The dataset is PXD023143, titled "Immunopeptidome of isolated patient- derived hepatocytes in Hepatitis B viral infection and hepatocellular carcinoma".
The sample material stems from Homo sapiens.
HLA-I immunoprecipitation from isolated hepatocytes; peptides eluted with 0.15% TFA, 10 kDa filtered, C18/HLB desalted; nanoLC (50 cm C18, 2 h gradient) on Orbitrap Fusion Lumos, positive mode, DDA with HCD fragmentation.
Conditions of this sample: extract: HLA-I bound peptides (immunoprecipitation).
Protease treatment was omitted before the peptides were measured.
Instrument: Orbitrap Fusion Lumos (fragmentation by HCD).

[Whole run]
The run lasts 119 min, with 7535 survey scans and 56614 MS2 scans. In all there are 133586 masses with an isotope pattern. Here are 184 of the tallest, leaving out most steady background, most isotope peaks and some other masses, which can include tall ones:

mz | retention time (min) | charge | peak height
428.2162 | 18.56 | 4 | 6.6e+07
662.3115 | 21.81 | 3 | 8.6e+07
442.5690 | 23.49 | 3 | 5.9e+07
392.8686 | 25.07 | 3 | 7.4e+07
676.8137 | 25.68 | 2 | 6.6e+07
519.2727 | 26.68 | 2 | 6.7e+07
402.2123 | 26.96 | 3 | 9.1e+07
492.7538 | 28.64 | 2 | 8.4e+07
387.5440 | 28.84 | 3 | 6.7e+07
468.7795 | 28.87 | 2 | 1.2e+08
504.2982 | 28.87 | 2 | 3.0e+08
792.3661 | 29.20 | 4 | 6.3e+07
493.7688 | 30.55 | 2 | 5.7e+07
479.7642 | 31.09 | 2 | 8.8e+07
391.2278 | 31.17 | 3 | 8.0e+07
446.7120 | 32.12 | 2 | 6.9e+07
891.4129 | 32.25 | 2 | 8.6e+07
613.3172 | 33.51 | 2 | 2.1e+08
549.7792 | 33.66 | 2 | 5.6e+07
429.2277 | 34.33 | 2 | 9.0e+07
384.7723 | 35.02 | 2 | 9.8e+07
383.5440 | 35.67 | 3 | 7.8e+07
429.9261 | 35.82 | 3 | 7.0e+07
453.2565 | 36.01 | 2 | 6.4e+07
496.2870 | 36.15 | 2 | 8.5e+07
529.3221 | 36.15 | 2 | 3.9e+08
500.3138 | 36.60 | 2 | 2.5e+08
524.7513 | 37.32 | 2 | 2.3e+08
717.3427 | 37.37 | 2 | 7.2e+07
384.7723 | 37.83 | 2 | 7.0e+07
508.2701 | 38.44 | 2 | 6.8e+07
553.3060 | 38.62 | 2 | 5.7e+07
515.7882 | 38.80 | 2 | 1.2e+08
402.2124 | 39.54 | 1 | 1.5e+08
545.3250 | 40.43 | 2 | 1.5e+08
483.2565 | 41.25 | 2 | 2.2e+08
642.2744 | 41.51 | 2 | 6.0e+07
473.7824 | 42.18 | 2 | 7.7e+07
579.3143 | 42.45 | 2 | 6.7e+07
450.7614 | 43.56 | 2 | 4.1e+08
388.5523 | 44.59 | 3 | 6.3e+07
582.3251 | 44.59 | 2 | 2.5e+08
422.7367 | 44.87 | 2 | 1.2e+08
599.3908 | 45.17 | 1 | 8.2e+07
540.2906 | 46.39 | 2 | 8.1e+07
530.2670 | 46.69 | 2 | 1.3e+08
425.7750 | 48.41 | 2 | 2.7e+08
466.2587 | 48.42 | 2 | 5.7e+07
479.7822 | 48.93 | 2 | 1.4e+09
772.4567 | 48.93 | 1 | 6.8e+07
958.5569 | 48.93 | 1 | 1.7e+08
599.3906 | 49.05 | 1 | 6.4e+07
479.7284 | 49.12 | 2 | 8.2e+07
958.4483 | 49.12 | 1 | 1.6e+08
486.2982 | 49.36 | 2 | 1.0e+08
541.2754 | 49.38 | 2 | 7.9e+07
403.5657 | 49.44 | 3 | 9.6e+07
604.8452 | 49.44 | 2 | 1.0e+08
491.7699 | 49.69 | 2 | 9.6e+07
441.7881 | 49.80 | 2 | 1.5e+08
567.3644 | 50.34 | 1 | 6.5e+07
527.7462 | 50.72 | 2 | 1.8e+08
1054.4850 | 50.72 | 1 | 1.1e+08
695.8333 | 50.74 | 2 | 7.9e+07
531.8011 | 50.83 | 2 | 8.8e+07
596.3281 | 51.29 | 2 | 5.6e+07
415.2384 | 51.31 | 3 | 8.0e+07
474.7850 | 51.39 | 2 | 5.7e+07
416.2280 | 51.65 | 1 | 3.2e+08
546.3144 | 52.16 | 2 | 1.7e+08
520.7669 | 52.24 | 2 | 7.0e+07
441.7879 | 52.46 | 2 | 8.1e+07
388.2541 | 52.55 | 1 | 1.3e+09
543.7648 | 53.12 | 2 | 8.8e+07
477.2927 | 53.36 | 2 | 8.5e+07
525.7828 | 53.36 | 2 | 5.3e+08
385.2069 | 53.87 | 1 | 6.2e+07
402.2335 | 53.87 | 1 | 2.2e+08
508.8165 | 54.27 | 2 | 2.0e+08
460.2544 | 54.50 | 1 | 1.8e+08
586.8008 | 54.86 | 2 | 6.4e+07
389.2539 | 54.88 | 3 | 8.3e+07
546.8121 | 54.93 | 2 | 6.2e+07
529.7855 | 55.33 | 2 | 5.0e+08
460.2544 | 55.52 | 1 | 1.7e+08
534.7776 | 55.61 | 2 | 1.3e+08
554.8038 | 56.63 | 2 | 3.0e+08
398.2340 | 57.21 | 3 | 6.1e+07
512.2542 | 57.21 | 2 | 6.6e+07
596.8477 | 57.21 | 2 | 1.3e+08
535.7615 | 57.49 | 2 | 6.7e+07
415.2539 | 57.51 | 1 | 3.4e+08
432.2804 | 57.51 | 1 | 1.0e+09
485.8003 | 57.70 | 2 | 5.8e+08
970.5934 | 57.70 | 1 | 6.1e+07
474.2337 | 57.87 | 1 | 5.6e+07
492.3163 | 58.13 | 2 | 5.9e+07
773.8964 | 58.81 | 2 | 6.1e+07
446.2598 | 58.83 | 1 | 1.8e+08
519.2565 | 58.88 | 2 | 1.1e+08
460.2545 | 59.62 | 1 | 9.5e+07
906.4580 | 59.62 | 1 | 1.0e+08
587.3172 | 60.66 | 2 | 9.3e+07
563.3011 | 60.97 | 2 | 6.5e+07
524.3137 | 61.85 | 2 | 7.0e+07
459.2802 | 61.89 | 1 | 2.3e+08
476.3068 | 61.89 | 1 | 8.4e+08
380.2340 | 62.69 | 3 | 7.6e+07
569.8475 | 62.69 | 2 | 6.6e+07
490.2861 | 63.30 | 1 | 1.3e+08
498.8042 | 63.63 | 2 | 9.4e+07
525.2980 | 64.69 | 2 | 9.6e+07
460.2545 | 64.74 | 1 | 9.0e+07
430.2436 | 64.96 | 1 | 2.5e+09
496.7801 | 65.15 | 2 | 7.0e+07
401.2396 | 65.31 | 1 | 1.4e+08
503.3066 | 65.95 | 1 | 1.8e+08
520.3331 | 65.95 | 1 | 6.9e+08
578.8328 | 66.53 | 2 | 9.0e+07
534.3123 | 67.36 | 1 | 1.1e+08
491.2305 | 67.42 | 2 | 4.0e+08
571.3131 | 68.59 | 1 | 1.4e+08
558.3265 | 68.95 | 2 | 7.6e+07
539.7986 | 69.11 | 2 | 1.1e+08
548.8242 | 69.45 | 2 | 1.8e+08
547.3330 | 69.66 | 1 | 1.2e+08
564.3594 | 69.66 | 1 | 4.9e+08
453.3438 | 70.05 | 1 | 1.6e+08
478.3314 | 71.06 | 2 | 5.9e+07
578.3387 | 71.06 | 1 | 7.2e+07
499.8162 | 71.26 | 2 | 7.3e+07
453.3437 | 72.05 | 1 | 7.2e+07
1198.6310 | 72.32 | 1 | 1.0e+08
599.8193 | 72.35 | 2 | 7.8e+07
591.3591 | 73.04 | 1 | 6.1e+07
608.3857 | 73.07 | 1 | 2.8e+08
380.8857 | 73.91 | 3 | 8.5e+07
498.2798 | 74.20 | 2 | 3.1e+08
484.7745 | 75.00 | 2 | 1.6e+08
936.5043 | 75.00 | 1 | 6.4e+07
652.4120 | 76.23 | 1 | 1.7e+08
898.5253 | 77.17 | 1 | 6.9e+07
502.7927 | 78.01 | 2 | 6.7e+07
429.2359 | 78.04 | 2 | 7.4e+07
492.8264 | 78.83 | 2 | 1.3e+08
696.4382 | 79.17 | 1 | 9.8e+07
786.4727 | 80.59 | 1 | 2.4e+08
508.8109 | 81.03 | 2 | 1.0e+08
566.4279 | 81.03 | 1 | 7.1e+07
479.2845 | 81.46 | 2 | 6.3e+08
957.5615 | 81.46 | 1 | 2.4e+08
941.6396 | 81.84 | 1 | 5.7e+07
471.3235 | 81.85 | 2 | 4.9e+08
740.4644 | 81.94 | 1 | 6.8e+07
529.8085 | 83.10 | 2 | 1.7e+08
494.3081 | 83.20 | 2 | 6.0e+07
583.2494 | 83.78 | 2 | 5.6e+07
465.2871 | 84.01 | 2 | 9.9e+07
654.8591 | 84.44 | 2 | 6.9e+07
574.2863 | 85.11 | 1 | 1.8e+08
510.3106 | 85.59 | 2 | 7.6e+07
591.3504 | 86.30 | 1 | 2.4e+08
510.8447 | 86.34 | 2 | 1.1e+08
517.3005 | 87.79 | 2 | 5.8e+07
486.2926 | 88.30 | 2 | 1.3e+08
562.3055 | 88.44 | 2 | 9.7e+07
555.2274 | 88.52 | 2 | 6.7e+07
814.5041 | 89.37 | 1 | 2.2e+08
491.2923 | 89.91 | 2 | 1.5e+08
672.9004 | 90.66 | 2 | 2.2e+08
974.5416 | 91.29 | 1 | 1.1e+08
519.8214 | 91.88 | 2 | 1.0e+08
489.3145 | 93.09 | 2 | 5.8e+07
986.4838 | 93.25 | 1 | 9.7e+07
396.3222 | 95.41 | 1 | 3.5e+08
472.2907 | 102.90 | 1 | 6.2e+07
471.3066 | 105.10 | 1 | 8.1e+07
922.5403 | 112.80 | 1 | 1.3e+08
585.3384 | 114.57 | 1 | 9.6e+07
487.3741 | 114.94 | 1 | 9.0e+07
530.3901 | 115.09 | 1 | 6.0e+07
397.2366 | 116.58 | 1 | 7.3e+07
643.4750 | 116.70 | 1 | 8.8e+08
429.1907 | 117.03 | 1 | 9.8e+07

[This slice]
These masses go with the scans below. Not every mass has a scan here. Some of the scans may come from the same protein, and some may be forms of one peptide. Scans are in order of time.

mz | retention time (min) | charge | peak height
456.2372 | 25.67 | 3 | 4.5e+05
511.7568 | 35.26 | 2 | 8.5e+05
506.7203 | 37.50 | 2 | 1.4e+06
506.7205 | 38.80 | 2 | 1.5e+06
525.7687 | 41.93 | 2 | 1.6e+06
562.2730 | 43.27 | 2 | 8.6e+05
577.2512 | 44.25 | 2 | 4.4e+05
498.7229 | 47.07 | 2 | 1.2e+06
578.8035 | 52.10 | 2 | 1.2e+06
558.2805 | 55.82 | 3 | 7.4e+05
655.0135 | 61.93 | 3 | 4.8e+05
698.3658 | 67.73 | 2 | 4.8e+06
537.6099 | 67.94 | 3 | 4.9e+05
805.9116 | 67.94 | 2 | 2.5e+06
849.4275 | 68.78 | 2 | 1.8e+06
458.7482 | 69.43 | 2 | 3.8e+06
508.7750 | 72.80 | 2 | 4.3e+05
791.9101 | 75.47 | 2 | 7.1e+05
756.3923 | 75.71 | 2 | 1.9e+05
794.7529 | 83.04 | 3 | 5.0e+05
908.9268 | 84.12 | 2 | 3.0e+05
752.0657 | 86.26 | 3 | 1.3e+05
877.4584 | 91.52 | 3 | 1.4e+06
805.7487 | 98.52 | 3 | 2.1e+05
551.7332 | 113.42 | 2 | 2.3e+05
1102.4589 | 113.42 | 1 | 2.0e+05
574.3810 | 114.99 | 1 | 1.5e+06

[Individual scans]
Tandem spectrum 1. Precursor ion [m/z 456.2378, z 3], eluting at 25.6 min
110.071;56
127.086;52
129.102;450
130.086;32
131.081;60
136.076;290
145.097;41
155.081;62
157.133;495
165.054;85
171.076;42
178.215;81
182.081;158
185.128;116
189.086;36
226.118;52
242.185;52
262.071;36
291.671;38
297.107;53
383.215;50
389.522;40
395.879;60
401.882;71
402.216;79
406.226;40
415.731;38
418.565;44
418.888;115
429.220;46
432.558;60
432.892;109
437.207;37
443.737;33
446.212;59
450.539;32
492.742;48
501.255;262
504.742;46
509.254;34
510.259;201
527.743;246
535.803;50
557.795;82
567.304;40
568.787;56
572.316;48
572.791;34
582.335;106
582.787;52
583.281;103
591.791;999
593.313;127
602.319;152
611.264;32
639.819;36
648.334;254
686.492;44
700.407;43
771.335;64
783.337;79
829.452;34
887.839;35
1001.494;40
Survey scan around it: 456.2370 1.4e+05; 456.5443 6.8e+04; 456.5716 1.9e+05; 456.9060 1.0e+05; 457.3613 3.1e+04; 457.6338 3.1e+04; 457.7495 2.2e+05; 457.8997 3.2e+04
Annotated peaks: 182.081 = y(1)+ | 297.107 = y(2)+ | 611.264 = y(5)+ | 527.743 = y(9)++ | 591.791 = y(10)++ | 648.334 = y(11)++ | 432.558 = y(11)+++ | 185.128 = b(2)+ | 535.803 = b(10)++ | 593.313 = b(11)++ | 582.787 = y(10)-H2O++ | 583.281 = y(10)-NH3++ | 639.819 = y(11)-NH3++ | 157.133 = a(2)+ | 242.185 = int(LK) | 136.076 = Imm-Y
Best hit: ALKTRADKEGDY
Confidence: almost certain

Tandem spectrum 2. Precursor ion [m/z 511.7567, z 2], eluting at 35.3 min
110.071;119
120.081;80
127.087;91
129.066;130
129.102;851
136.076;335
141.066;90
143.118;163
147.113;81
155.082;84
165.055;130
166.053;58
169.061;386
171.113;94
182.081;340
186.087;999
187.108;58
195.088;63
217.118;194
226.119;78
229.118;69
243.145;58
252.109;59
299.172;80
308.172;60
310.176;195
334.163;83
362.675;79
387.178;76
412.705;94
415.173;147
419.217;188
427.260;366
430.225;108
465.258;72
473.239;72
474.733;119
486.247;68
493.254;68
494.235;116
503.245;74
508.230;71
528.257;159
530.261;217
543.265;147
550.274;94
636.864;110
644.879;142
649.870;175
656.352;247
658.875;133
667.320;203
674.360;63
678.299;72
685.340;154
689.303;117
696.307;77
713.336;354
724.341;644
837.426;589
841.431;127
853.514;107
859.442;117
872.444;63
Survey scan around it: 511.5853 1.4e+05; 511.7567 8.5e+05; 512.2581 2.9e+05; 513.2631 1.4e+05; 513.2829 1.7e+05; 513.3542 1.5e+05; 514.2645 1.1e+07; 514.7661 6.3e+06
Annotated peaks: 182.081 = y(1)+ | 310.176 = y(2)+ | 473.239 = y(3)+ | 530.261 = y(4)+ | 667.320 = y(5)+ | 334.163 = y(5)++ | 724.341 = y(6)+ | 362.675 = y(6)++ | 837.426 = y(7)+ | 419.217 = y(7)++ | 186.087 = b(2)+ | 299.172 = b(3)+ | 493.254 = b(5)+ | 550.274 = b(6)+ | 713.336 = b(7)+ | 841.431 = b(8)+ | 474.733 = y(8)-NH3++ | 169.061 = b(2)-NH3+ | 696.307 = b(7)-NH3+ | 412.705 = b(8)-NH3++ | 465.258 = a(5)+ | 685.340 = a(7)+ | 503.245 = prec-NH3++ | 143.118 = int(IG-CO) | 171.113 = int(IG) | 195.088 = int(GH) | 252.109 = int(GHG) | 308.172 = int(IGH) | 415.173 = int(GHGY) | 486.247 = int(HGYK) | 110.071 = Imm-H | 136.076 = Imm-Y
Best hit: GQIGHGYKY
Confidence: almost certain

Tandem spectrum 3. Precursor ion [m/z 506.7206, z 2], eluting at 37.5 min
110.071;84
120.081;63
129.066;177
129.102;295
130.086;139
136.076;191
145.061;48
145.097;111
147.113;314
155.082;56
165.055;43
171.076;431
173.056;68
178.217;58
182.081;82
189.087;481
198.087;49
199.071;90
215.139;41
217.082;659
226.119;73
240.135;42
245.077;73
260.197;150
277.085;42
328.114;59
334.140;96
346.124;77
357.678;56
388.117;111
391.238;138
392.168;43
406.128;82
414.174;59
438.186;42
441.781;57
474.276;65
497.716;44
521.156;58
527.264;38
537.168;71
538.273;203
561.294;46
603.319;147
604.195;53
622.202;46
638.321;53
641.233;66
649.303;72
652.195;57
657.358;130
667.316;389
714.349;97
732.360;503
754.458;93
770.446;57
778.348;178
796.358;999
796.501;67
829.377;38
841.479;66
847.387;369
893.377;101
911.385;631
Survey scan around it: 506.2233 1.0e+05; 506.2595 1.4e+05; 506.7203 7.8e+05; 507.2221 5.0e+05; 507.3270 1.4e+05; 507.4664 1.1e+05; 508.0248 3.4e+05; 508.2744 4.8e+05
Annotated peaks: 147.113 = y(1)+ | 260.197 = y(2)+ | 391.238 = y(3)+ | 538.273 = y(4)+ | 667.316 = y(5)+ | 796.358 = y(6)+ | 911.385 = y(7)+ | 217.082 = b(2)+ | 346.124 = b(3)+ | 622.202 = b(5)+ | 129.102 = y(1)-H2O+ | 130.086 = y(1)-NH3+ | 474.276 = y(4)-CH4SO+ | 603.319 = y(5)-CH4SO+ | 649.303 = y(5)-H2O+ | 732.360 = y(6)-CH4SO+ | 778.348 = y(6)-H2O+ | 847.387 = y(7)-CH4SO+ | 893.377 = y(7)-H2O+ | 199.071 = b(2)-H2O+ | 328.114 = b(3)-H2O+ | 604.195 = b(5)-H2O+ | 189.087 = a(2)+ | 497.716 = prec-H2O++ | 245.077 = int(DE) | 277.085 = int(EM[Oxidation]) | 388.117 = int(EEM[Oxidation]-H2O) | 392.168 = int(M[Oxidation]MI) | 406.128 = int(EEM[Oxidation]) | 521.156 = int(DEEM[Oxidation]) | 537.168 = int(EEM[Oxidation]M)
Best hit: TDEEM[Oxidation]MIK
Confidence: almost certain

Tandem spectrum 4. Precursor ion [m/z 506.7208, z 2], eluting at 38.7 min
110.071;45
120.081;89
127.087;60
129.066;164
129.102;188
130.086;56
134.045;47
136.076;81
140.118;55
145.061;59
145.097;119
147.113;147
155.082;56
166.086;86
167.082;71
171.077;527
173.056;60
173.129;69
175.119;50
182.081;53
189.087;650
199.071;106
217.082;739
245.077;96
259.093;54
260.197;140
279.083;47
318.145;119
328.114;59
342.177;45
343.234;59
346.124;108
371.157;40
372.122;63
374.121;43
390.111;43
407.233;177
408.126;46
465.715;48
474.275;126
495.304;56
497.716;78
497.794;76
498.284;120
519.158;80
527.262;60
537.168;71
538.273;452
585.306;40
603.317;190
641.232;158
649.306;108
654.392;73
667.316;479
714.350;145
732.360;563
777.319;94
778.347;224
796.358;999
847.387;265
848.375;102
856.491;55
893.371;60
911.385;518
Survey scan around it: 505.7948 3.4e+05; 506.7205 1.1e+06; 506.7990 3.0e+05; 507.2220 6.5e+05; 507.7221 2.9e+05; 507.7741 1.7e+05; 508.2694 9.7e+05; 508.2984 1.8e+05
The same precursor as scan 3. A modification may sit on another residue here, which would move the fragments between the two sites. The peaks in common include that scan's b(2)+, b(3)+, y(1)+, y(2)+, y(4)+, y(5)+, y(6)+ and y(7)+.
Annotated peaks: 147.113 = y(1)+ | 260.197 = y(2)+ | 407.233 = y(3)+ | 538.273 = y(4)+ | 667.316 = y(5)+ | 796.358 = y(6)+ | 911.385 = y(7)+ | 217.082 = b(2)+ | 346.124 = b(3)+ | 129.102 = y(1)-H2O+ | 130.086 = y(1)-NH3+ | 343.234 = y(3)-CH4SO+ | 474.275 = y(4)-CH4SO+ | 603.317 = y(5)-CH4SO+ | 649.306 = y(5)-H2O+ | 732.360 = y(6)-CH4SO+ | 778.347 = y(6)-H2O+ | 847.387 = y(7)-CH4SO+ | 893.371 = y(7)-H2O+ | 199.071 = b(2)-H2O+ | 328.114 = b(3)-H2O+ | 189.087 = a(2)+ | 497.716 = prec-H2O++ | 245.077 = int(DE) | 259.093 = int(EE) | 279.083 = int(MM[Oxidation]) | 374.121 = int(DEE) | 408.126 = int(EMM[Oxidation]) | 537.168 = int(EEMM[Oxidation])
Best hit: TDEEMM[Oxidation]IK
Confidence: almost certain

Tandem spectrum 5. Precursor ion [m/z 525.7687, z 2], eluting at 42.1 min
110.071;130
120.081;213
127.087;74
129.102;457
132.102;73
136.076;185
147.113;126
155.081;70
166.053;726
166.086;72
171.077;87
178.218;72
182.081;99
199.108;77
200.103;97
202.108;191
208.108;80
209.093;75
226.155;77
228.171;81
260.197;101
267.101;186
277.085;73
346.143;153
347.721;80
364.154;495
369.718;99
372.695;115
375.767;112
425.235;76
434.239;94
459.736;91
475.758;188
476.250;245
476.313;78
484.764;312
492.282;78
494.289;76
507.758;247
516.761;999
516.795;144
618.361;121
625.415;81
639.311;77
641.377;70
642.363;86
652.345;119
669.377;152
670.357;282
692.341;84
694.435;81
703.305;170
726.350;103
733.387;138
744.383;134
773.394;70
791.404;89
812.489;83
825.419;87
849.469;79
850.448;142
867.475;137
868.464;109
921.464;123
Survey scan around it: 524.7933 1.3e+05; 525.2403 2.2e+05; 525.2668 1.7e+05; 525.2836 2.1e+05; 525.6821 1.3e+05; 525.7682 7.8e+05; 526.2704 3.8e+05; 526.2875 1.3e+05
Annotated peaks: 166.053 = y(1)+ | 267.101 = y(2)+ | 364.154 = y(3)+ | 726.350 = y(6)+ | 825.419 = y(7)+ | 346.143 = y(3)-H2O+ | 208.108 = b(2)-H2O+ | 209.093 = b(2)-NH3+ | 669.377 = b(6)-H2O+ | 670.357 = b(6)-NH3+ | 867.475 = b(8)-H2O+ | 868.464 = b(8)-NH3+ | 434.239 = b(8)-H2O++ | 516.761 = prec-H2O++ | 199.108 = int(PT) | 228.171 = int(VK) | 120.081 = Imm-F
Best hit: QPVKSFPTM[Oxidation]
Confidence: almost certain

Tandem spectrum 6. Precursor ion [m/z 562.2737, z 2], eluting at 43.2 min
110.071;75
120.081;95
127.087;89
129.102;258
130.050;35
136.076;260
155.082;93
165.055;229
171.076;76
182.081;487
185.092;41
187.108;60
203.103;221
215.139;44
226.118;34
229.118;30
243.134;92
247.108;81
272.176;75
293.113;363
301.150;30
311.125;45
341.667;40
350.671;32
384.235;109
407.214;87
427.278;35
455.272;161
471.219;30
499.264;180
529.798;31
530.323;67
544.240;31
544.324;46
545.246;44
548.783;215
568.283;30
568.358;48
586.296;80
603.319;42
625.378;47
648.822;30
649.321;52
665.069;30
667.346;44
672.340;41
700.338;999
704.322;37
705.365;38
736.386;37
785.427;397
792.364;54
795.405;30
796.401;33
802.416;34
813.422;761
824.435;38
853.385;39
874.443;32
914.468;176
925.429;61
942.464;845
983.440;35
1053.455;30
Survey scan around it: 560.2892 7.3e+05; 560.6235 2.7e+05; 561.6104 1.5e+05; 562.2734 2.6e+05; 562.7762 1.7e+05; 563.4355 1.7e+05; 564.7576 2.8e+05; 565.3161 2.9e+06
Annotated peaks: 182.081 = y(1)+ | 311.125 = y(2)+ | 384.235 = b(3)+ | 499.264 = b(4)+ | 586.296 = b(5)+ | 700.338 = b(6)+ | 350.671 = b(6)++ | 813.422 = b(7)+ | 407.214 = b(7)++ | 942.464 = b(8)+ | 293.113 = y(2)-H2O+ | 568.283 = b(5)-H2O+ | 341.667 = b(6)-H2O++ | 795.405 = b(7)-H2O+ | 796.401 = b(7)-NH3+ | 925.429 = b(8)-NH3+ | 672.340 = a(6)+ | 785.427 = a(7)+ | 914.468 = a(8)+ | 215.139 = int(LE-CO) | 243.134 = int(LE) | 136.076 = Imm-Y
Best hit: RVQDSNLEY
Confidence: almost certain

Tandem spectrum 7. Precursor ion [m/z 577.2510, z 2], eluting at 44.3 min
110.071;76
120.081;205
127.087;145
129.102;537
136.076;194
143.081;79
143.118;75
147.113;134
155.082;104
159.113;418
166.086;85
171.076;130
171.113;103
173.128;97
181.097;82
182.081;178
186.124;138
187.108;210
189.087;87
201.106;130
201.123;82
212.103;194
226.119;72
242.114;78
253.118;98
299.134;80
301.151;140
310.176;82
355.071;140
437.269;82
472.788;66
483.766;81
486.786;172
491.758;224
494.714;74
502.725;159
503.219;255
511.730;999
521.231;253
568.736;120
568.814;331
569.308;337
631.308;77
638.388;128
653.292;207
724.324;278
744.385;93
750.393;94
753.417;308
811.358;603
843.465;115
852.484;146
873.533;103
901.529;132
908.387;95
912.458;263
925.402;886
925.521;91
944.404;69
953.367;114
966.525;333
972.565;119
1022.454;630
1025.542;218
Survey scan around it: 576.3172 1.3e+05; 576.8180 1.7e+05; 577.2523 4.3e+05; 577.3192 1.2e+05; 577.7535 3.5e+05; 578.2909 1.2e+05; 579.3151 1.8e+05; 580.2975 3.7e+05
Annotated peaks: 166.086 = y(1)+ | 653.292 = y(5)+ | 724.324 = y(6)+ | 811.358 = y(7)+ | 925.402 = y(8)+ | 1022.454 = y(9)+ | 511.730 = y(9)++ | 494.714 = b(9)++ | 502.725 = y(9)-H2O++ | 503.219 = y(9)-NH3++ | 201.106 = a(2)+ | 568.736 = prec-NH3++ | 299.134 = int(PNS) | 120.081 = Imm-F
Best hit: MPNSASRDEF
Confidence: almost certain

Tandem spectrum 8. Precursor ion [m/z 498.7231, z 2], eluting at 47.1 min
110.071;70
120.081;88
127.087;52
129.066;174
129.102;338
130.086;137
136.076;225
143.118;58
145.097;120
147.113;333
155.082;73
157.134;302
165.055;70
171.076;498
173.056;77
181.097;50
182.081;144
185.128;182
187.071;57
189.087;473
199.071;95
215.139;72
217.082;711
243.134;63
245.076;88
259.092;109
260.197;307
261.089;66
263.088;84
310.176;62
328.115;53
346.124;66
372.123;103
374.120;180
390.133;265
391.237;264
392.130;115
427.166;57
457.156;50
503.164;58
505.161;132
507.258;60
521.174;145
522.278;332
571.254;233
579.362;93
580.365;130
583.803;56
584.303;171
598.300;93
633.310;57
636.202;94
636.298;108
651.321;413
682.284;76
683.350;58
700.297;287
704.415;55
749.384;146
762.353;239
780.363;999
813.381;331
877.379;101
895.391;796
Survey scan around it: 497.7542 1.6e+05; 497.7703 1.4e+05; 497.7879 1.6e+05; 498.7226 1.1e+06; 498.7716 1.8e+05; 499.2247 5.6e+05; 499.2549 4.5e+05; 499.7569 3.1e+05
Compared with scan 3, this peptide measures about 16.00 Da lighter. Recurring here: that scan's b(2)+, b(3)+, y(1)+, y(2)+ and y(3)+. Moved by the same mass: that scan's y(4)+ to 522.278, y(5)+ to 651.321, y(6)+ to 780.363, y(7)+ to 895.391.
Annotated peaks: 147.113 = y(1)+ | 260.197 = y(2)+ | 391.237 = y(3)+ | 522.278 = y(4)+ | 651.321 = y(5)+ | 780.363 = y(6)+ | 895.391 = y(7)+ | 217.082 = b(2)+ | 346.124 = b(3)+ | 129.102 = y(1)-H2O+ | 130.086 = y(1)-NH3+ | 633.310 = y(5)-H2O+ | 762.353 = y(6)-H2O+ | 877.379 = y(7)-H2O+ | 199.071 = b(2)-H2O+ | 328.115 = b(3)-H2O+ | 457.156 = b(4)-H2O+ | 189.087 = a(2)+ | 245.076 = int(DE) | 259.092 = int(EE) | 261.089 = int(EM) | 263.088 = int(MM) | 372.123 = int(EEM-H2O) | 374.120 = int(DEE) | 390.133 = int(EEM) | 392.130 = int(EMM) | 505.161 = int(DEEM) | 521.174 = int(EEMM)
Best hit: TDEEMMIK
Confidence: almost certain

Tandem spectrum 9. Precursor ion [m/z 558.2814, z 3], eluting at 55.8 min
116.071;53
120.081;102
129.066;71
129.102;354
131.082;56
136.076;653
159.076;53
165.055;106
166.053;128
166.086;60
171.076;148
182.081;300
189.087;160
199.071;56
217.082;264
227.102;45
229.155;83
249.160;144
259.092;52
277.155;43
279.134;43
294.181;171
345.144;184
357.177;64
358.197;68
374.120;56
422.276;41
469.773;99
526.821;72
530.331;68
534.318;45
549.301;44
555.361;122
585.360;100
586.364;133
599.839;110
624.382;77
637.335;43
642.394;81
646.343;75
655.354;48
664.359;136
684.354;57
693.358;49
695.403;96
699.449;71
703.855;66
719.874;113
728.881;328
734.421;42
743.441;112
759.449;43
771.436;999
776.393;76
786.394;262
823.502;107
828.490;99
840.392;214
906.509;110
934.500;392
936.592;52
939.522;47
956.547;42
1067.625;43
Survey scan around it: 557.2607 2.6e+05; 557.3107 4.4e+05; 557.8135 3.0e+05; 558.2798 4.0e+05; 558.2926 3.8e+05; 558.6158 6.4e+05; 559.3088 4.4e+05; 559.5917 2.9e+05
Relative to scan 8, the neutral mass is about 676.39 Da heavier. Recurring here: scan 8's b(2)+. Moved by the same mass: scan 8's y(1)+ to 823.502 (y(7)+ here), y(2)+ to 936.592 (y(8)+ here), y(3)+ to 1067.625 (y(9)+ here).
Annotated peaks: 166.086 = y(1)+ | 294.181 = y(2)+ | 422.276 = y(3)+ | 695.403 = y(6)+ | 823.502 = y(7)+ | 936.592 = y(8)+ | 1067.625 = y(9)+ | 534.318 = y(9)++ | 599.839 = y(10)++ | 664.359 = y(11)++ | 728.881 = y(12)++ | 786.394 = y(13)++ | 217.082 = b(2)+ | 277.155 = y(2)-NH3+ | 655.354 = y(11)-H2O++ | 719.874 = y(12)-H2O++ | 199.071 = b(2)-H2O+ | 189.087 = a(2)+ | 374.120 = int(DEE) | 120.081 = Imm-F
Best hit: TDEEMMIKSSVKKF
Confidence: almost certain

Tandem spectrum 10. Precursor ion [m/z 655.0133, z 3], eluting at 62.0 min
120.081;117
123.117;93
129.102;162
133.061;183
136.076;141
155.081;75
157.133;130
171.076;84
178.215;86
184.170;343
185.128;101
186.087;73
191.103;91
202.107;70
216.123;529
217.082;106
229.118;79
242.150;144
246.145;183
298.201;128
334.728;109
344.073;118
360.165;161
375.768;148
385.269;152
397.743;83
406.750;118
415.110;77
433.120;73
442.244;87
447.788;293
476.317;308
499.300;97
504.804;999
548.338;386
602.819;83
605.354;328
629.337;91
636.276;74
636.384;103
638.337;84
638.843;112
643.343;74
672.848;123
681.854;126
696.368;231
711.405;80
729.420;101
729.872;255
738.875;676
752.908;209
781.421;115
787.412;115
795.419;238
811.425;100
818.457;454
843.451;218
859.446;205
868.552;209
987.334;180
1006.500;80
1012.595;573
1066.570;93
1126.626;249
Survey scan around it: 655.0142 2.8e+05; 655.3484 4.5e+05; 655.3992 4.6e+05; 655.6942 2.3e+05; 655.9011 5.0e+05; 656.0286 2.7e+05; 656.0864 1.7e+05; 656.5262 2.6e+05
Annotated peaks: 133.061 = y(1)+ | 246.145 = y(2)+ | 602.819 = b(11)++ | 638.337 = b(12)++ | 681.854 = b(13)++ | 738.875 = b(14)++ | 795.419 = b(15)++ | 859.446 = b(16)++ | 229.118 = y(2)-NH3+ | 629.337 = b(12)-H2O++ | 672.848 = b(13)-H2O++ | 729.872 = b(14)-H2O++ | 136.076 = Imm-Y | 638.843 = b(12)++ M+1
Best hit: RDAKIGTIYEGASNIQLN
Confidence: highly likely

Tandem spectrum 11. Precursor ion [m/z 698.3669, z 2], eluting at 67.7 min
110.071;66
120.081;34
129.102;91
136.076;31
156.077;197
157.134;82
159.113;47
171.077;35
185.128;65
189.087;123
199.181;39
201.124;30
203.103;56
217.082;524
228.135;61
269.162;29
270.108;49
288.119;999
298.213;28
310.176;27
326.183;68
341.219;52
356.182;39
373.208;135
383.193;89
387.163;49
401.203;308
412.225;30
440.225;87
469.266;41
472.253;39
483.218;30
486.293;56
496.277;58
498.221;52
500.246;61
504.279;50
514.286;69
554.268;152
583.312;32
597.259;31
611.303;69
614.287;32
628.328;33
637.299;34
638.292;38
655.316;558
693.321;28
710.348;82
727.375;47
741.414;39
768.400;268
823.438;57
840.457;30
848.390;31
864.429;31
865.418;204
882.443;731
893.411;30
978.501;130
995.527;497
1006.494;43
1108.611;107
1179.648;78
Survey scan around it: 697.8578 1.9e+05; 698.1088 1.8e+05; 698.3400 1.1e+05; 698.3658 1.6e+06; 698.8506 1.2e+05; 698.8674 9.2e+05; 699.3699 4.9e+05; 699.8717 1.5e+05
Annotated peaks: 156.077 = y(1)+ | 269.162 = y(2)+ | 326.183 = y(3)+ | 440.225 = y(4)+ | 554.268 = y(5)+ | 655.316 = y(6)+ | 768.400 = y(7)+ | 882.443 = y(8)+ | 995.527 = y(9)+ | 1108.611 = y(10)+ | 1179.648 = y(11)+ | 217.082 = b(2)+ | 288.119 = b(3)+ | 401.203 = b(4)+ | 514.286 = b(5)+ | 628.328 = b(6)+ | 741.414 = b(7)+ | 637.299 = y(6)-H2O+ | 638.292 = y(6)-NH3+ | 864.429 = y(8)-H2O+ | 865.418 = y(8)-NH3+ | 978.501 = y(9)-NH3+ | 270.108 = b(3)-H2O+ | 383.193 = b(4)-H2O+ | 496.277 = b(5)-H2O+ | 611.303 = b(6)-NH3+ | 189.087 = a(2)+ | 373.208 = a(4)+ | 486.293 = a(5)+ | 157.134 = int(AL-CO) | 185.128 = int(AL) | 228.135 = int(LN) | 298.213 = int(ALL) | 341.219 = int(LLN) | 387.163 = int(TNNG) | 110.071 = Imm-H
Best hit: SEALLNITNNGIH
Confidence: almost certain

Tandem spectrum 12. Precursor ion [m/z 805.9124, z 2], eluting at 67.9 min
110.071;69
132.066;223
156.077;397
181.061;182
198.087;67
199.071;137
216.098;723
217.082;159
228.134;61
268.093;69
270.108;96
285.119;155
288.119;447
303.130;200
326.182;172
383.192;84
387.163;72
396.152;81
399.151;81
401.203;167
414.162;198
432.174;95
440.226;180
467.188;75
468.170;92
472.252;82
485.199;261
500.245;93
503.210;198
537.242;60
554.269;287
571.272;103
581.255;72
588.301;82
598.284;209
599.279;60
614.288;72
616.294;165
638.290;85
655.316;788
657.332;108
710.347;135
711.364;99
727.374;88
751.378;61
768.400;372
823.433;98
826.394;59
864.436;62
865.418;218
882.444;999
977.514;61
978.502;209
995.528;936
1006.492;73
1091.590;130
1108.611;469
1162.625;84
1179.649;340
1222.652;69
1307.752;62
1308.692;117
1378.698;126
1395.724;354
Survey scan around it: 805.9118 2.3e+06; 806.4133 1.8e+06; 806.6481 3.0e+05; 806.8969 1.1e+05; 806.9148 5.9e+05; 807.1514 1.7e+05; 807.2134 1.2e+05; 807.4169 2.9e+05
Compared with scan 11, the neutral mass is about 215.09 Da heavier. The peaks in common include that scan's y(4)+, y(5)+, y(6)+, y(7)+, y(8)+, y(9)+, y(10)+ and y(11)+. Moved by the same mass: scan 11's b(2)+ to 432.174 (b(4)+ here), b(3)+ to 503.210 (b(5)+ here), b(4)+ to 616.294 (b(6)+ here).
Annotated peaks: 156.077 = y(1)+ | 326.182 = y(3)+ | 440.226 = y(4)+ | 554.269 = y(5)+ | 655.316 = y(6)+ | 768.400 = y(7)+ | 882.444 = y(8)+ | 995.528 = y(9)+ | 1108.611 = y(10)+ | 1179.649 = y(11)+ | 1308.692 = y(12)+ | 1395.724 = y(13)+ | 216.098 = b(2)+ | 303.130 = b(3)+ | 432.174 = b(4)+ | 503.210 = b(5)+ | 616.294 = b(6)+ | 537.242 = y(5)-NH3+ | 638.290 = y(6)-NH3+ | 751.378 = y(7)-NH3+ | 864.436 = y(8)-H2O+ | 865.418 = y(8)-NH3+ | 977.514 = y(9)-H2O+ | 978.502 = y(9)-NH3+ | 1091.590 = y(10)-NH3+ | 1162.625 = y(11)-NH3+ | 1378.698 = y(13)-NH3+ | 198.087 = b(2)-H2O+ | 199.071 = b(2)-NH3+ | 285.119 = b(3)-H2O+ | 414.162 = b(4)-H2O+ | 485.199 = b(5)-H2O+ | 598.284 = b(6)-H2O+ | 711.364 = b(7)-H2O+ | 826.394 = b(8)-NH3+ | 588.301 = a(6)+ | 217.082 = int(SE) | 228.134 = int(LN) | 270.108 = int(SEA-H2O) | 288.119 = int(SEA) | 387.163 = int(TNNG) | 401.203 = int(SEAL) | 110.071 = Imm-H
Best hit: SQSEALLNITNNGIH
Confidence: almost certain

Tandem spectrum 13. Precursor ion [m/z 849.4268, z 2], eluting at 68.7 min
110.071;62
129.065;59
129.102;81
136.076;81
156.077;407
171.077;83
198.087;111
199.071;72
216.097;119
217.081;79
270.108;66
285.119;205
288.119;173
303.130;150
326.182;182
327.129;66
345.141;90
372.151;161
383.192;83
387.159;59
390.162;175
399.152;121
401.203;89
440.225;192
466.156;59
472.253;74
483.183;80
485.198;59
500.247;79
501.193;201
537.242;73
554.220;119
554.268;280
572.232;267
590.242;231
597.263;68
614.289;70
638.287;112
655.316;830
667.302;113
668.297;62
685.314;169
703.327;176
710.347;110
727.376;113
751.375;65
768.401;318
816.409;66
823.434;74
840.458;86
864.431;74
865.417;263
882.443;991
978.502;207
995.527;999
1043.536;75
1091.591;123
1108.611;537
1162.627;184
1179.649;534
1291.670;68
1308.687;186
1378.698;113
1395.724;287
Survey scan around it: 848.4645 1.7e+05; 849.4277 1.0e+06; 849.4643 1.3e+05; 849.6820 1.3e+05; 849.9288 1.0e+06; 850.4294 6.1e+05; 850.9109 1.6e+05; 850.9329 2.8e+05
Relative to scan 12, this peptide measures about 87.03 Da heavier. Recurring here: that scan's y(6)+, y(7)+, y(8)+, y(9)+, y(10)+, y(11)+, y(12)+ and y(13)+. Shifted by that mass: that scan's b(2)+ to 303.130 (b(3)+ here), b(3)+ to 390.162 (b(4)+ here), b(5)+ to 590.242 (b(6)+ here), b(6)+ to 703.327 (b(7)+ here).
Annotated peaks: 156.077 = y(1)+ | 326.182 = y(3)+ | 440.225 = y(4)+ | 554.268 = y(5)+ | 655.316 = y(6)+ | 768.401 = y(7)+ | 882.443 = y(8)+ | 995.527 = y(9)+ | 1108.611 = y(10)+ | 1179.649 = y(11)+ | 1308.687 = y(12)+ | 1395.724 = y(13)+ | 303.130 = b(3)+ | 390.162 = b(4)+ | 590.242 = b(6)+ | 703.327 = b(7)+ | 816.409 = b(8)+ | 1043.536 = b(10)+ | 537.242 = y(5)-NH3+ | 638.287 = y(6)-NH3+ | 751.375 = y(7)-NH3+ | 864.431 = y(8)-H2O+ | 865.417 = y(8)-NH3+ | 978.502 = y(9)-NH3+ | 1091.591 = y(10)-NH3+ | 1162.627 = y(11)-NH3+ | 1291.670 = y(12)-NH3+ | 1378.698 = y(13)-NH3+ | 285.119 = b(3)-H2O+ | 372.151 = b(4)-H2O+ | 501.193 = b(5)-H2O+ | 572.232 = b(6)-H2O+ | 685.314 = b(7)-H2O+ | 198.087 = int(SQ-H2O) | 199.071 = int(SE-H2O) | 216.097 = int(SQ) | 217.081 = int(SE) | 270.108 = int(SEA-H2O) | 288.119 = int(SEA) | 327.129 = int(QSE-H2O) | 345.141 = int(QSE) | 387.159 = int(TNNG) | 401.203 = int(SEAL) | 110.071 = Imm-H
Best hit: SSQSEALLNITNNGIH
Confidence: almost certain

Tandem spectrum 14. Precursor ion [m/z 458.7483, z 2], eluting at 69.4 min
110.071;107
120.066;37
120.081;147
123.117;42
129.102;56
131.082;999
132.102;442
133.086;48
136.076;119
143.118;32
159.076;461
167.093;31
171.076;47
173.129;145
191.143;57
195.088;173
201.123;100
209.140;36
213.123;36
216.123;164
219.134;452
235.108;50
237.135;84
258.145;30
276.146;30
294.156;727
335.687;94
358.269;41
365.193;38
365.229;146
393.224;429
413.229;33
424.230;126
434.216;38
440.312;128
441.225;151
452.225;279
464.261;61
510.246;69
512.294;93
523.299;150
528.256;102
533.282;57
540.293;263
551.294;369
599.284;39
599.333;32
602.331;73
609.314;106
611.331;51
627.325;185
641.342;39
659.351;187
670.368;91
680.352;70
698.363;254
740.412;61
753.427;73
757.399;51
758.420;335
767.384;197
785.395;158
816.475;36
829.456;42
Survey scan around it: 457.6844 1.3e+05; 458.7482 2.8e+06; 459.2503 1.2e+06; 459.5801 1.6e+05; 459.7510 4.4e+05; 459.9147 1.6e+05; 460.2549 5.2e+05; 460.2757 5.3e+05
Annotated peaks: 132.102 = y(1)+ | 219.134 = y(2)+ | 602.331 = y(5)+ | 659.351 = y(6)+ | 758.420 = y(7)+ | 829.456 = y(8)+ | 159.076 = b(2)+ | 258.145 = b(3)+ | 452.225 = b(5)+ | 551.294 = b(6)+ | 698.363 = b(7)+ | 785.395 = b(8)+ | 201.123 = y(2)-H2O+ | 641.342 = y(6)-H2O+ | 740.412 = y(7)-H2O+ | 434.216 = b(5)-H2O+ | 533.282 = b(6)-H2O+ | 680.352 = b(7)-H2O+ | 767.384 = b(8)-H2O+ | 131.082 = a(2)+ | 424.230 = a(5)+ | 523.299 = a(6)+ | 670.368 = a(7)+ | 757.399 = a(8)+ | 167.093 = int(GH-CO) | 195.088 = int(GH) | 209.140 = int(HV-CO) | 235.108 = int(FS) | 237.135 = int(HV) | 294.156 = int(VGH) | 365.193 = int(AVGH) | 393.224 = int(VGHV) | 441.225 = int(GHVF) | 110.071 = Imm-H | 120.081 = Imm-F
Best hit: SAVGHVFSL
Confidence: almost certain

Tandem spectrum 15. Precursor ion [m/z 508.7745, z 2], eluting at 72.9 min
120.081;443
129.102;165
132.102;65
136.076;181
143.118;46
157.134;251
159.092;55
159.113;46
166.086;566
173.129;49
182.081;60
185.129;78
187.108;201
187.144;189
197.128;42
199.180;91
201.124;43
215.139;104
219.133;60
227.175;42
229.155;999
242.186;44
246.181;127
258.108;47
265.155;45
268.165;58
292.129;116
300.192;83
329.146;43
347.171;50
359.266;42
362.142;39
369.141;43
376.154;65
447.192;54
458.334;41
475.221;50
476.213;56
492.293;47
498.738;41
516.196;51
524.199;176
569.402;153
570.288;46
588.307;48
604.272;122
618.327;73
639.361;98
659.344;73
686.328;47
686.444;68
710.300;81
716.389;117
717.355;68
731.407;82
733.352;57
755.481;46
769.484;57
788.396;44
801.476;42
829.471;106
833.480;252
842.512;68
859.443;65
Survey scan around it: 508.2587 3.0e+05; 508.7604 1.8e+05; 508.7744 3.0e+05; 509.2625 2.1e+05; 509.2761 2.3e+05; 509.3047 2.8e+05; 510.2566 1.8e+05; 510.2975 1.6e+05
Annotated peaks: 132.102 = y(1)+ | 229.155 = y(2)+ | 300.192 = y(3)+ | 347.171 = b(3)+ | 476.213 = b(4)+ | 604.272 = b(5)+ | 717.355 = b(6)+ | 788.396 = b(7)+ | 329.146 = int(AQE) | 120.081 = Imm-F
Best hit: FAQEQIAPL
Confidence: almost certain
Probable co-eluting peptide: AIM[Oxidation]DIVIKV, charge 2, m/z 509.30; its peaks: 185.129 = b(2)+ | 246.181 = y(2)+ | 359.266 = y(3)+ | 447.192 = b(4)+ | 458.334 = y(4)+ | 659.344 = b(6)+ | 686.444 = y(6)+ | 833.480 = y(7)+

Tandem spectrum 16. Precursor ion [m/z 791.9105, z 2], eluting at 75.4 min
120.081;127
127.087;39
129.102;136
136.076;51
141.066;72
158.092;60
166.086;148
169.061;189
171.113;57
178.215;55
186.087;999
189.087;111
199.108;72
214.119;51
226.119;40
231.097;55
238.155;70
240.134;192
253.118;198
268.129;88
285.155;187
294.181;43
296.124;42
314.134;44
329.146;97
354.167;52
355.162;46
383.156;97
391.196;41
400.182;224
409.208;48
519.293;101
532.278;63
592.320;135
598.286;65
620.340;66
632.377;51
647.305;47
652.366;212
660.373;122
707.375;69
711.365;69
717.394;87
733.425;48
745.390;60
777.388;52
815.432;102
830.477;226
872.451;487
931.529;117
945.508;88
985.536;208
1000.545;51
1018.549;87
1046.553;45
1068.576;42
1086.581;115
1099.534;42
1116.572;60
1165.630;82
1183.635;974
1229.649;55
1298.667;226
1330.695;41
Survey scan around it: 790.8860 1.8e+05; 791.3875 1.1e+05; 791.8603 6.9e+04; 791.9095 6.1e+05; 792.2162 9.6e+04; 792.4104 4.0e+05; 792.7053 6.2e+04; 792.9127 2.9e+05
Annotated peaks: 166.086 = y(1)+ | 253.118 = y(2)+ | 354.167 = y(3)+ | 652.366 = y(6)+ | 815.432 = y(7)+ | 872.451 = y(8)+ | 985.536 = y(9)+ | 1086.581 = y(10)+ | 1183.635 = y(11)+ | 592.320 = y(11)++ | 1298.667 = y(12)+ | 186.087 = b(2)+ | 285.155 = b(3)+ | 400.182 = b(4)+ | 598.286 = b(6)+ | 711.365 = b(7)+ | 1116.572 = b(11)+ | 1229.649 = b(12)+ | 1330.695 = b(13)+ | 1068.576 = y(10)-H2O+ | 1165.630 = y(11)-H2O+ | 169.061 = b(2)-NH3+ | 268.129 = b(3)-NH3+ | 383.156 = b(4)-NH3+ | 1099.534 = b(11)-NH3+ | 158.092 = a(2)+ | 171.113 = int(IG) | 189.087 = int(TS) | 199.108 = int(PT) | 214.119 = int(NV) | 296.124 = int(DPT-H2O) | 314.134 = int(DPT) | 329.146 = int(NVD) | 532.278 = int(PTIGY) | 660.373 = int(PTIGYK) | 120.081 = Imm-F | 136.076 = Imm-Y
Best hit: ANVDPTIGYKGITSF
Confidence: almost certain

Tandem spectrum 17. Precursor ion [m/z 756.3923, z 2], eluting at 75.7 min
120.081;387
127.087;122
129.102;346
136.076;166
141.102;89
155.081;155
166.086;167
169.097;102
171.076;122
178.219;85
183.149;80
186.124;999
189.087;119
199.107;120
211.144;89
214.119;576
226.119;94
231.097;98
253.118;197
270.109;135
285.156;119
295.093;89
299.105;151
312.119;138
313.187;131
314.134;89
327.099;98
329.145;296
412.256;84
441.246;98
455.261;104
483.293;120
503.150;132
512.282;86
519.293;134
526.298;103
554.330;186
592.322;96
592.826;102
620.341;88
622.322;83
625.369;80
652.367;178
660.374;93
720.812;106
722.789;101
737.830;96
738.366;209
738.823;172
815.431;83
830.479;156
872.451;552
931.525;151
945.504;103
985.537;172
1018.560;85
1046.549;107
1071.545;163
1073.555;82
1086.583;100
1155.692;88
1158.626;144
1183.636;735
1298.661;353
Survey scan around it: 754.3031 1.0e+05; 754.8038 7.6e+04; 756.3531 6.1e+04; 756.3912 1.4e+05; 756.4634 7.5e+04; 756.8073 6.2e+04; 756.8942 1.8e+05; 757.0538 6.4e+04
Against scan 16, the neutral mass is about 71.04 Da lighter. Recurring here: that scan's y(6)+, y(7)+, y(8)+, y(9)+, y(10)+, y(11)+, y(11)++ and y(12)+. Moved by the same mass: that scan's b(3)+ to 214.119 (b(2)+ here), b(4)+ to 329.145 (b(3)+ here), b(12)+ to 1158.626 (b(11)+ here).
Annotated peaks: 166.086 = y(1)+ | 253.118 = y(2)+ | 652.367 = y(6)+ | 815.431 = y(7)+ | 872.451 = y(8)+ | 985.537 = y(9)+ | 1086.583 = y(10)+ | 1183.636 = y(11)+ | 592.322 = y(11)++ | 1298.661 = y(12)+ | 214.119 = b(2)+ | 329.145 = b(3)+ | 1158.626 = b(11)+ | 312.119 = b(3)-NH3+ | 622.322 = b(6)-H2O+ | 186.124 = a(2)+ | 171.076 = int(TS-H2O) | 189.087 = int(TS) | 199.107 = int(PT) | 314.134 = int(DPT) | 660.374 = int(PTIGYK) | 120.081 = Imm-F | 136.076 = Imm-Y | 592.826 = y(11)++ M+1
Best hit: NVDPTIGYKGITSF
Confidence: almost certain

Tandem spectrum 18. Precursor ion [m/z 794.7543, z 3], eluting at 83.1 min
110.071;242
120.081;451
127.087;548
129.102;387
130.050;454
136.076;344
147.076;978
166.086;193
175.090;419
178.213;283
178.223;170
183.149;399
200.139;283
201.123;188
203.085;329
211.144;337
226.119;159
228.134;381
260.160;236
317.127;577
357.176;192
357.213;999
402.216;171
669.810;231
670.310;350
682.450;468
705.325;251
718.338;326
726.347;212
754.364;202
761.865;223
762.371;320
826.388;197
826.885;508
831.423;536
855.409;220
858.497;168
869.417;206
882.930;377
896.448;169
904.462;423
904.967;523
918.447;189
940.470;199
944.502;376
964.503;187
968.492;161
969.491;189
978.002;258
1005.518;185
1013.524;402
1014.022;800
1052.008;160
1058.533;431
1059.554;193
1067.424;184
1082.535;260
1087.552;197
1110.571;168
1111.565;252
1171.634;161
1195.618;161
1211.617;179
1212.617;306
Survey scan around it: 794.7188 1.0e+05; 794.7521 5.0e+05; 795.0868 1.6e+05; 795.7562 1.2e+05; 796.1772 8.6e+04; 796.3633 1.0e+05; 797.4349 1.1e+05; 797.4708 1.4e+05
Annotated peaks: 147.076 = y(1)+ | 260.160 = y(2)+ | 357.213 = y(3)+ | 1110.571 = y(10)+ | 1211.617 = y(11)+ | 718.338 = b(7)+ | 831.423 = b(8)+ | 944.502 = b(9)+ | 1058.533 = b(10)+ | 1171.634 = b(11)+ | 904.462 = b(17)++ | 978.002 = b(18)++ | 1013.524 = b(19)++ | 130.050 = y(1)-NH3+ | 969.491 = b(18)-NH3++ | 110.071 = Imm-H | 120.081 = Imm-F | 904.967 = b(17)++ M+1 | 1014.022 = b(19)++ M+1
Best hit: KSSQSEALLNITNNGIHFAPLQ
Confidence: almost certain

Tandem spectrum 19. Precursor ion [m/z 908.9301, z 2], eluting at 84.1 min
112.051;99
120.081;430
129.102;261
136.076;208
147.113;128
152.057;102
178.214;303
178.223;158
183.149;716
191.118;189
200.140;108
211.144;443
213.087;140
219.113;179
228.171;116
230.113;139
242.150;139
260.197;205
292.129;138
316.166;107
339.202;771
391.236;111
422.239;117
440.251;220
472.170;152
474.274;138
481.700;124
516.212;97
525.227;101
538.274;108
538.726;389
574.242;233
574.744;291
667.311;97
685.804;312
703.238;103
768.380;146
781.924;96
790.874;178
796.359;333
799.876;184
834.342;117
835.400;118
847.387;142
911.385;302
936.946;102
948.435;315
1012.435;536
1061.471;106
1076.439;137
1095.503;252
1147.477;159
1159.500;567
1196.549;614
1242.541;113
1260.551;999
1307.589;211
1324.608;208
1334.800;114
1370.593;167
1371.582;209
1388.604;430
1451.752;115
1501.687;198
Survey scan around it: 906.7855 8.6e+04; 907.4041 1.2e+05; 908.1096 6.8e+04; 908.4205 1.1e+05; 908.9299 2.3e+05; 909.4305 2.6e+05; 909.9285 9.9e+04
Compared with scan 4, the neutral mass is about 804.42 Da heavier. Recurring here: that scan's y(1)+, y(2)+, y(4)+, y(5)+, y(6)+ and y(7)+.
Annotated peaks: 147.113 = y(1)+ | 260.197 = y(2)+ | 391.236 = y(3)+ | 538.274 = y(4)+ | 667.311 = y(5)+ | 796.359 = y(6)+ | 911.385 = y(7)+ | 1012.435 = y(8)+ | 1159.500 = y(9)+ | 1260.551 = y(10)+ | 1388.604 = y(11)+ | 1501.687 = y(12)+ | 799.876 = y(13)++ | 835.400 = y(14)++ | 219.113 = b(2)+ | 316.166 = b(3)+ | 129.102 = y(1)-H2O+ | 474.274 = y(4)-CH4SO+ | 847.387 = y(7)-CH4SO+ | 948.435 = y(8)-CH4SO+ | 1095.503 = y(9)-CH4SO+ | 1196.549 = y(10)-CH4SO+ | 1242.541 = y(10)-H2O+ | 1324.608 = y(11)-CH4SO+ | 1370.593 = y(11)-H2O+ | 1371.582 = y(11)-NH3+ | 685.804 = y(11)-H2O++ | 790.874 = y(13)-H2O++ | 191.118 = a(2)+ | 183.149 = int(PL-CO) | 211.144 = int(PL) | 230.113 = int(QT) | 242.150 = int(LQ) | 339.202 = int(PLQ) | 440.251 = int(PLQT) | 120.081 = Imm-F
Best hit: FAPLQTFTDEEM[Oxidation]MIK
Confidence: highly likely
Other contenders: FAPLQTFTDEEMM[Oxidation]IK [less likely]

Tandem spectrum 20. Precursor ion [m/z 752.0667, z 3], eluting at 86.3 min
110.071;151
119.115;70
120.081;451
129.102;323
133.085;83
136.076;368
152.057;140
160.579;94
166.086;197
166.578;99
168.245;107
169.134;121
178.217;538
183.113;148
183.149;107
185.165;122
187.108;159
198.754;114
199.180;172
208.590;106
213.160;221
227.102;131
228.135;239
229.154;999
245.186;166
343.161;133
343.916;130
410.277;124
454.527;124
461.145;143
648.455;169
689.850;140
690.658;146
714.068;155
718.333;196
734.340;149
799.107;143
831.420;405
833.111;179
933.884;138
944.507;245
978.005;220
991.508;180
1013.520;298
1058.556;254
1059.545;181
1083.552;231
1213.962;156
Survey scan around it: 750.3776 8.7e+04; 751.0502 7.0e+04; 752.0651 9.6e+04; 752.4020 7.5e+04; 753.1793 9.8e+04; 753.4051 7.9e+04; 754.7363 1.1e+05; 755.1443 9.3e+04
Compared with scan 18, this peptide measures about 128.06 Da lighter. The peaks in common include that scan's b(7)+, b(8)+, b(9)+, b(10)+, b(18)++ and b(19)++. Shifted by that mass: that scan's y(3)+ to 229.154 (y(2)+ here), y(11)+ to 1083.552 (y(10)+ here).
Annotated peaks: 229.154 = y(2)+ | 1083.552 = y(10)+ | 718.333 = b(7)+ | 831.420 = b(8)+ | 944.507 = b(9)+ | 1058.556 = b(10)+ | 978.005 = b(18)++ | 1013.520 = b(19)++ | 110.071 = Imm-H | 120.081 = Imm-F
Best hit: KSSQSEALLNITNNGIHFAPL
Confidence: highly likely

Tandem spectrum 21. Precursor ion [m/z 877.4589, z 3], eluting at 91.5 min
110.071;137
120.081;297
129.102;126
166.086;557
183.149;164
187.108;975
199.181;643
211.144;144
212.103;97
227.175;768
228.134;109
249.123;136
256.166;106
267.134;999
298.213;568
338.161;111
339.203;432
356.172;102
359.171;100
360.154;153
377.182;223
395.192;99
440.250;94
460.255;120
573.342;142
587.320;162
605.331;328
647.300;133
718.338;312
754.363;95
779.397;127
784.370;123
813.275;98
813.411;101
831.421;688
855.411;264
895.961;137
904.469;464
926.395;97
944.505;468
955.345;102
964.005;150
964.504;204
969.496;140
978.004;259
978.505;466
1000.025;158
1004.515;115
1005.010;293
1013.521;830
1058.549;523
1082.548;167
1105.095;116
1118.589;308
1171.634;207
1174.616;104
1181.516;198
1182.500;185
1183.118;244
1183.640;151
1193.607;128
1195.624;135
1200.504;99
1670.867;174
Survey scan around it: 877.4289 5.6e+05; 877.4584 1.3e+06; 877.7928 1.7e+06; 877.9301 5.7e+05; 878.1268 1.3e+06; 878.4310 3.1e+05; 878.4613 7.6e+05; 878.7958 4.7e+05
Against scan 18, the neutral mass is about 248.11 Da heavier. Shared peaks include scan 18's b(7)+, b(8)+, b(9)+, b(10)+, b(11)+, b(17)++, b(18)++ and b(19)++. Moved by the same mass: scan 18's y(1)+ to 395.192 (y(3)+ here), y(3)+ to 605.331 (y(5)+ here).
Annotated peaks: 166.086 = y(1)+ | 267.134 = y(2)+ | 395.192 = y(3)+ | 605.331 = y(5)+ | 647.300 = b(6)+ | 718.338 = b(7)+ | 831.421 = b(8)+ | 944.505 = b(9)+ | 1058.549 = b(10)+ | 1171.634 = b(11)+ | 779.397 = b(15)++ | 1670.867 = b(16)+ | 904.469 = b(17)++ | 978.004 = b(18)++ | 1013.521 = b(19)++ | 1118.589 = b(21)++ | 249.123 = y(2)-H2O+ | 377.182 = y(3)-H2O+ | 587.320 = y(5)-H2O+ | 813.411 = b(8)-H2O+ | 895.961 = b(17)-NH3++ | 969.496 = b(18)-NH3++ | 1004.515 = b(19)-H2O++ | 1005.010 = b(19)-NH3++ | 183.149 = int(PL-CO) | 199.181 = int(LL-CO) | 211.144 = int(PL) | 227.175 = int(LL) | 228.134 = int(LN) | 298.213 = int(ALL) | 339.203 = int(PLQ) | 356.172 = int(HFA) | 440.250 = int(PLQT) | 110.071 = Imm-H | 120.081 = Imm-F | 978.505 = b(18)++ M+1
Best hit: KSSQSEALLNITNNGIHFAPLQTF
Confidence: almost certain

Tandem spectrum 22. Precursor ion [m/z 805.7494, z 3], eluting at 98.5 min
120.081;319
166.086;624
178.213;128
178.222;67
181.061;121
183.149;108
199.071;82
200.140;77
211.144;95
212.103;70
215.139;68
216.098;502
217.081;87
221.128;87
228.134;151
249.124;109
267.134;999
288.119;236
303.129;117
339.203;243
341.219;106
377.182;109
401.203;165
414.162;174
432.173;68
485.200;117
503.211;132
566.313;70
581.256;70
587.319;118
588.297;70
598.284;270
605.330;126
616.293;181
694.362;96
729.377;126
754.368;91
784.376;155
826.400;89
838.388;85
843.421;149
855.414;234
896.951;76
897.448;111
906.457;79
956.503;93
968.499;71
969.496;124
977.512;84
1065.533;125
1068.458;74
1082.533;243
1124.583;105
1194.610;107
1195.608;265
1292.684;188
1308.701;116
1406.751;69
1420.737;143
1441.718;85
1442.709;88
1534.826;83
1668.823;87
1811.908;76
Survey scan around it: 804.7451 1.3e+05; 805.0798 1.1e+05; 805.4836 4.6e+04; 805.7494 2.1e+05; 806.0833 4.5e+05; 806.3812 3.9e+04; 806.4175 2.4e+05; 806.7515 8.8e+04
Against scan 21, this peptide measures about 215.13 Da lighter. The peaks in common include scan 21's y(1)+, y(2)+ and y(5)+. Shifted by that mass: that scan's b(6)+ to 432.173 (b(4)+ here), b(7)+ to 503.211 (b(5)+ here), b(8)+ to 616.293 (b(6)+ here), b(9)+ to 729.377 (b(7)+ here), b(10)+ to 843.421 (b(8)+ here).
Annotated peaks: 166.086 = y(1)+ | 267.134 = y(2)+ | 605.330 = y(5)+ | 216.098 = b(2)+ | 303.129 = b(3)+ | 432.173 = b(4)+ | 503.211 = b(5)+ | 616.293 = b(6)+ | 729.377 = b(7)+ | 843.421 = b(8)+ | 956.503 = b(9)+ | 249.124 = y(2)-H2O+ | 377.182 = y(3)-H2O+ | 587.319 = y(5)-H2O+ | 588.297 = y(5)-NH3+ | 1441.718 = y(13)-H2O+ | 1442.709 = y(13)-NH3+ | 199.071 = b(2)-NH3+ | 414.162 = b(4)-H2O+ | 485.200 = b(5)-H2O+ | 598.284 = b(6)-H2O+ | 826.400 = b(8)-NH3+ | 896.951 = b(17)-H2O++ | 897.448 = b(17)-NH3++ | 183.149 = int(PL-CO) | 200.140 = int(LN-CO) | 211.144 = int(PL) | 215.139 = int(IT) | 217.081 = int(SE) | 228.134 = int(LN) | 288.119 = int(SEA) | 339.203 = int(PLQ) | 341.219 = int(LLN) | 401.203 = int(SEAL) | 120.081 = Imm-F
Best hit: SQSEALLNITNNGIHFAPLQTF
Confidence: almost certain

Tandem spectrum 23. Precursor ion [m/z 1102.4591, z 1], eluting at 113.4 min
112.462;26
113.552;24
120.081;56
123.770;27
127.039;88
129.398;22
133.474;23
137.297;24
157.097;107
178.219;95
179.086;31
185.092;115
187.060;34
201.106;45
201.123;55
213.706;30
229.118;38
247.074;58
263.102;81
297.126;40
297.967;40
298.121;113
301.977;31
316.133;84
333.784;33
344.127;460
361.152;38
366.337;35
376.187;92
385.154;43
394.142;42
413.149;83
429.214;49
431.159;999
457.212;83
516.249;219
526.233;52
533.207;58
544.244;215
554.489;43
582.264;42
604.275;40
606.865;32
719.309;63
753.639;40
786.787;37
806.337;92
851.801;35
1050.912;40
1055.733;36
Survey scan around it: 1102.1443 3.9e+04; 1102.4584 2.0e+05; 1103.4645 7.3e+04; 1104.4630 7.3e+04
Annotated peaks: 297.126 = y(2)+ | 185.092 = b(2)+ | 316.133 = b(3)+ | 431.159 = b(4)+ | 544.244 = b(5)+ | 806.337 = b(7)+ | 394.142 = y(3)-H2O+ | 413.149 = b(4)-H2O+ | 526.233 = b(5)-H2O+ | 157.097 = a(2)+ | 516.249 = a(5)+ | 201.123 = int(DI-CO) | 229.118 = int(DI) | 247.074 = int(MD) | 263.102 = int(FD) | 344.127 = int(PMD) | 376.187 = int(DIF) | 457.212 = int(PMDI) | 604.275 = int(PMDIF) | 719.309 = int(PMDIFD) | 120.081 = Imm-F
Best hit: SPMDIFDMF
Confidence: almost certain

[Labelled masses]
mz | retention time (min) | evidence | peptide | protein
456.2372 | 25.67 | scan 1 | ALKTRADKEGDY | ACADSB
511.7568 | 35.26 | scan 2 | GQIGHGYKY | ACADSB
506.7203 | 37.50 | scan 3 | TDEEM[Oxidation]MIK | ACADSB
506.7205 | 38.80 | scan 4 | TDEEMM[Oxidation]IK | ACADSB
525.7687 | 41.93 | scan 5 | QPVKSFPTM[Oxidation] | VIRMA
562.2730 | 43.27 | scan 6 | RVQDSNLEY | DOCK11
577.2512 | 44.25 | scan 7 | MPNSASRDEF | DOCK11
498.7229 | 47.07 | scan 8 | TDEEMMIK | ACADSB
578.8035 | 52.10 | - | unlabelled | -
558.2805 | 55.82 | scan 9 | TDEEMMIKSSVKKF | ACADSB
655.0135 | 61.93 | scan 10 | RDAKIGTIYEGASNIQLN | ACADSB
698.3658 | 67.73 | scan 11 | SEALLNITNNGIH | ACADSB
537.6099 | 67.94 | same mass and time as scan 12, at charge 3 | SQSEALLNITNNGIH | ACADSB
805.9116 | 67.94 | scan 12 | SQSEALLNITNNGIH | ACADSB
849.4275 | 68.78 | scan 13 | SSQSEALLNITNNGIH | ACADSB
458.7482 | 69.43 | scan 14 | SAVGHVFSL | VIRMA
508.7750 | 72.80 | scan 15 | FAQEQIAPL | ACADSB
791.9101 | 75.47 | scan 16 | ANVDPTIGYKGITSF | ACADSB
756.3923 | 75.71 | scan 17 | NVDPTIGYKGITSF | ACADSB
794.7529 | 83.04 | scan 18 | KSSQSEALLNITNNGIHFAPLQ | ACADSB
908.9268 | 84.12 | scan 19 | FAPLQTFTDEEM[Oxidation]MIK (site uncertain) | ACADSB
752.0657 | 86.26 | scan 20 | KSSQSEALLNITNNGIHFAPL | ACADSB
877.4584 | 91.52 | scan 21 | KSSQSEALLNITNNGIHFAPLQTF | ACADSB
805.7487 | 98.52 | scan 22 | SQSEALLNITNNGIHFAPLQTF | ACADSB
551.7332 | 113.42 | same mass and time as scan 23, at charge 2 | SPMDIFDMF | DNAJA1 (or a close relative)
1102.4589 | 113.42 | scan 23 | SPMDIFDMF | DNAJA1 (or a close relative)
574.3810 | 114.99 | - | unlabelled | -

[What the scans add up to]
- Scans 1, 2, 3, 4, 8, 9, 10, 11, 12, 13, 15, 16, 17, 18, 19, 20, 21 and 22: 16 peptides of Short/branched chain specific acyl-CoA dehydrogenase, mitochondrial (ACADSB, P45954). These scans cover residues 34-79, 187-198, 221-235, 277-285 and 405-422 of its 432 residues.
- Scans 5 and 14: 2 peptides of Protein virilizer homolog (VIRMA, Q69YN4). These scans cover residues 648-656 and 810-818 of its 1812 residues.
- Scans 6 and 7: 2 peptides of Dedicator of cytokinesis protein 11 (DOCK11, Q5JSL3). These scans cover residues 1095-1103 and 1193-1202 of its 2073 residues.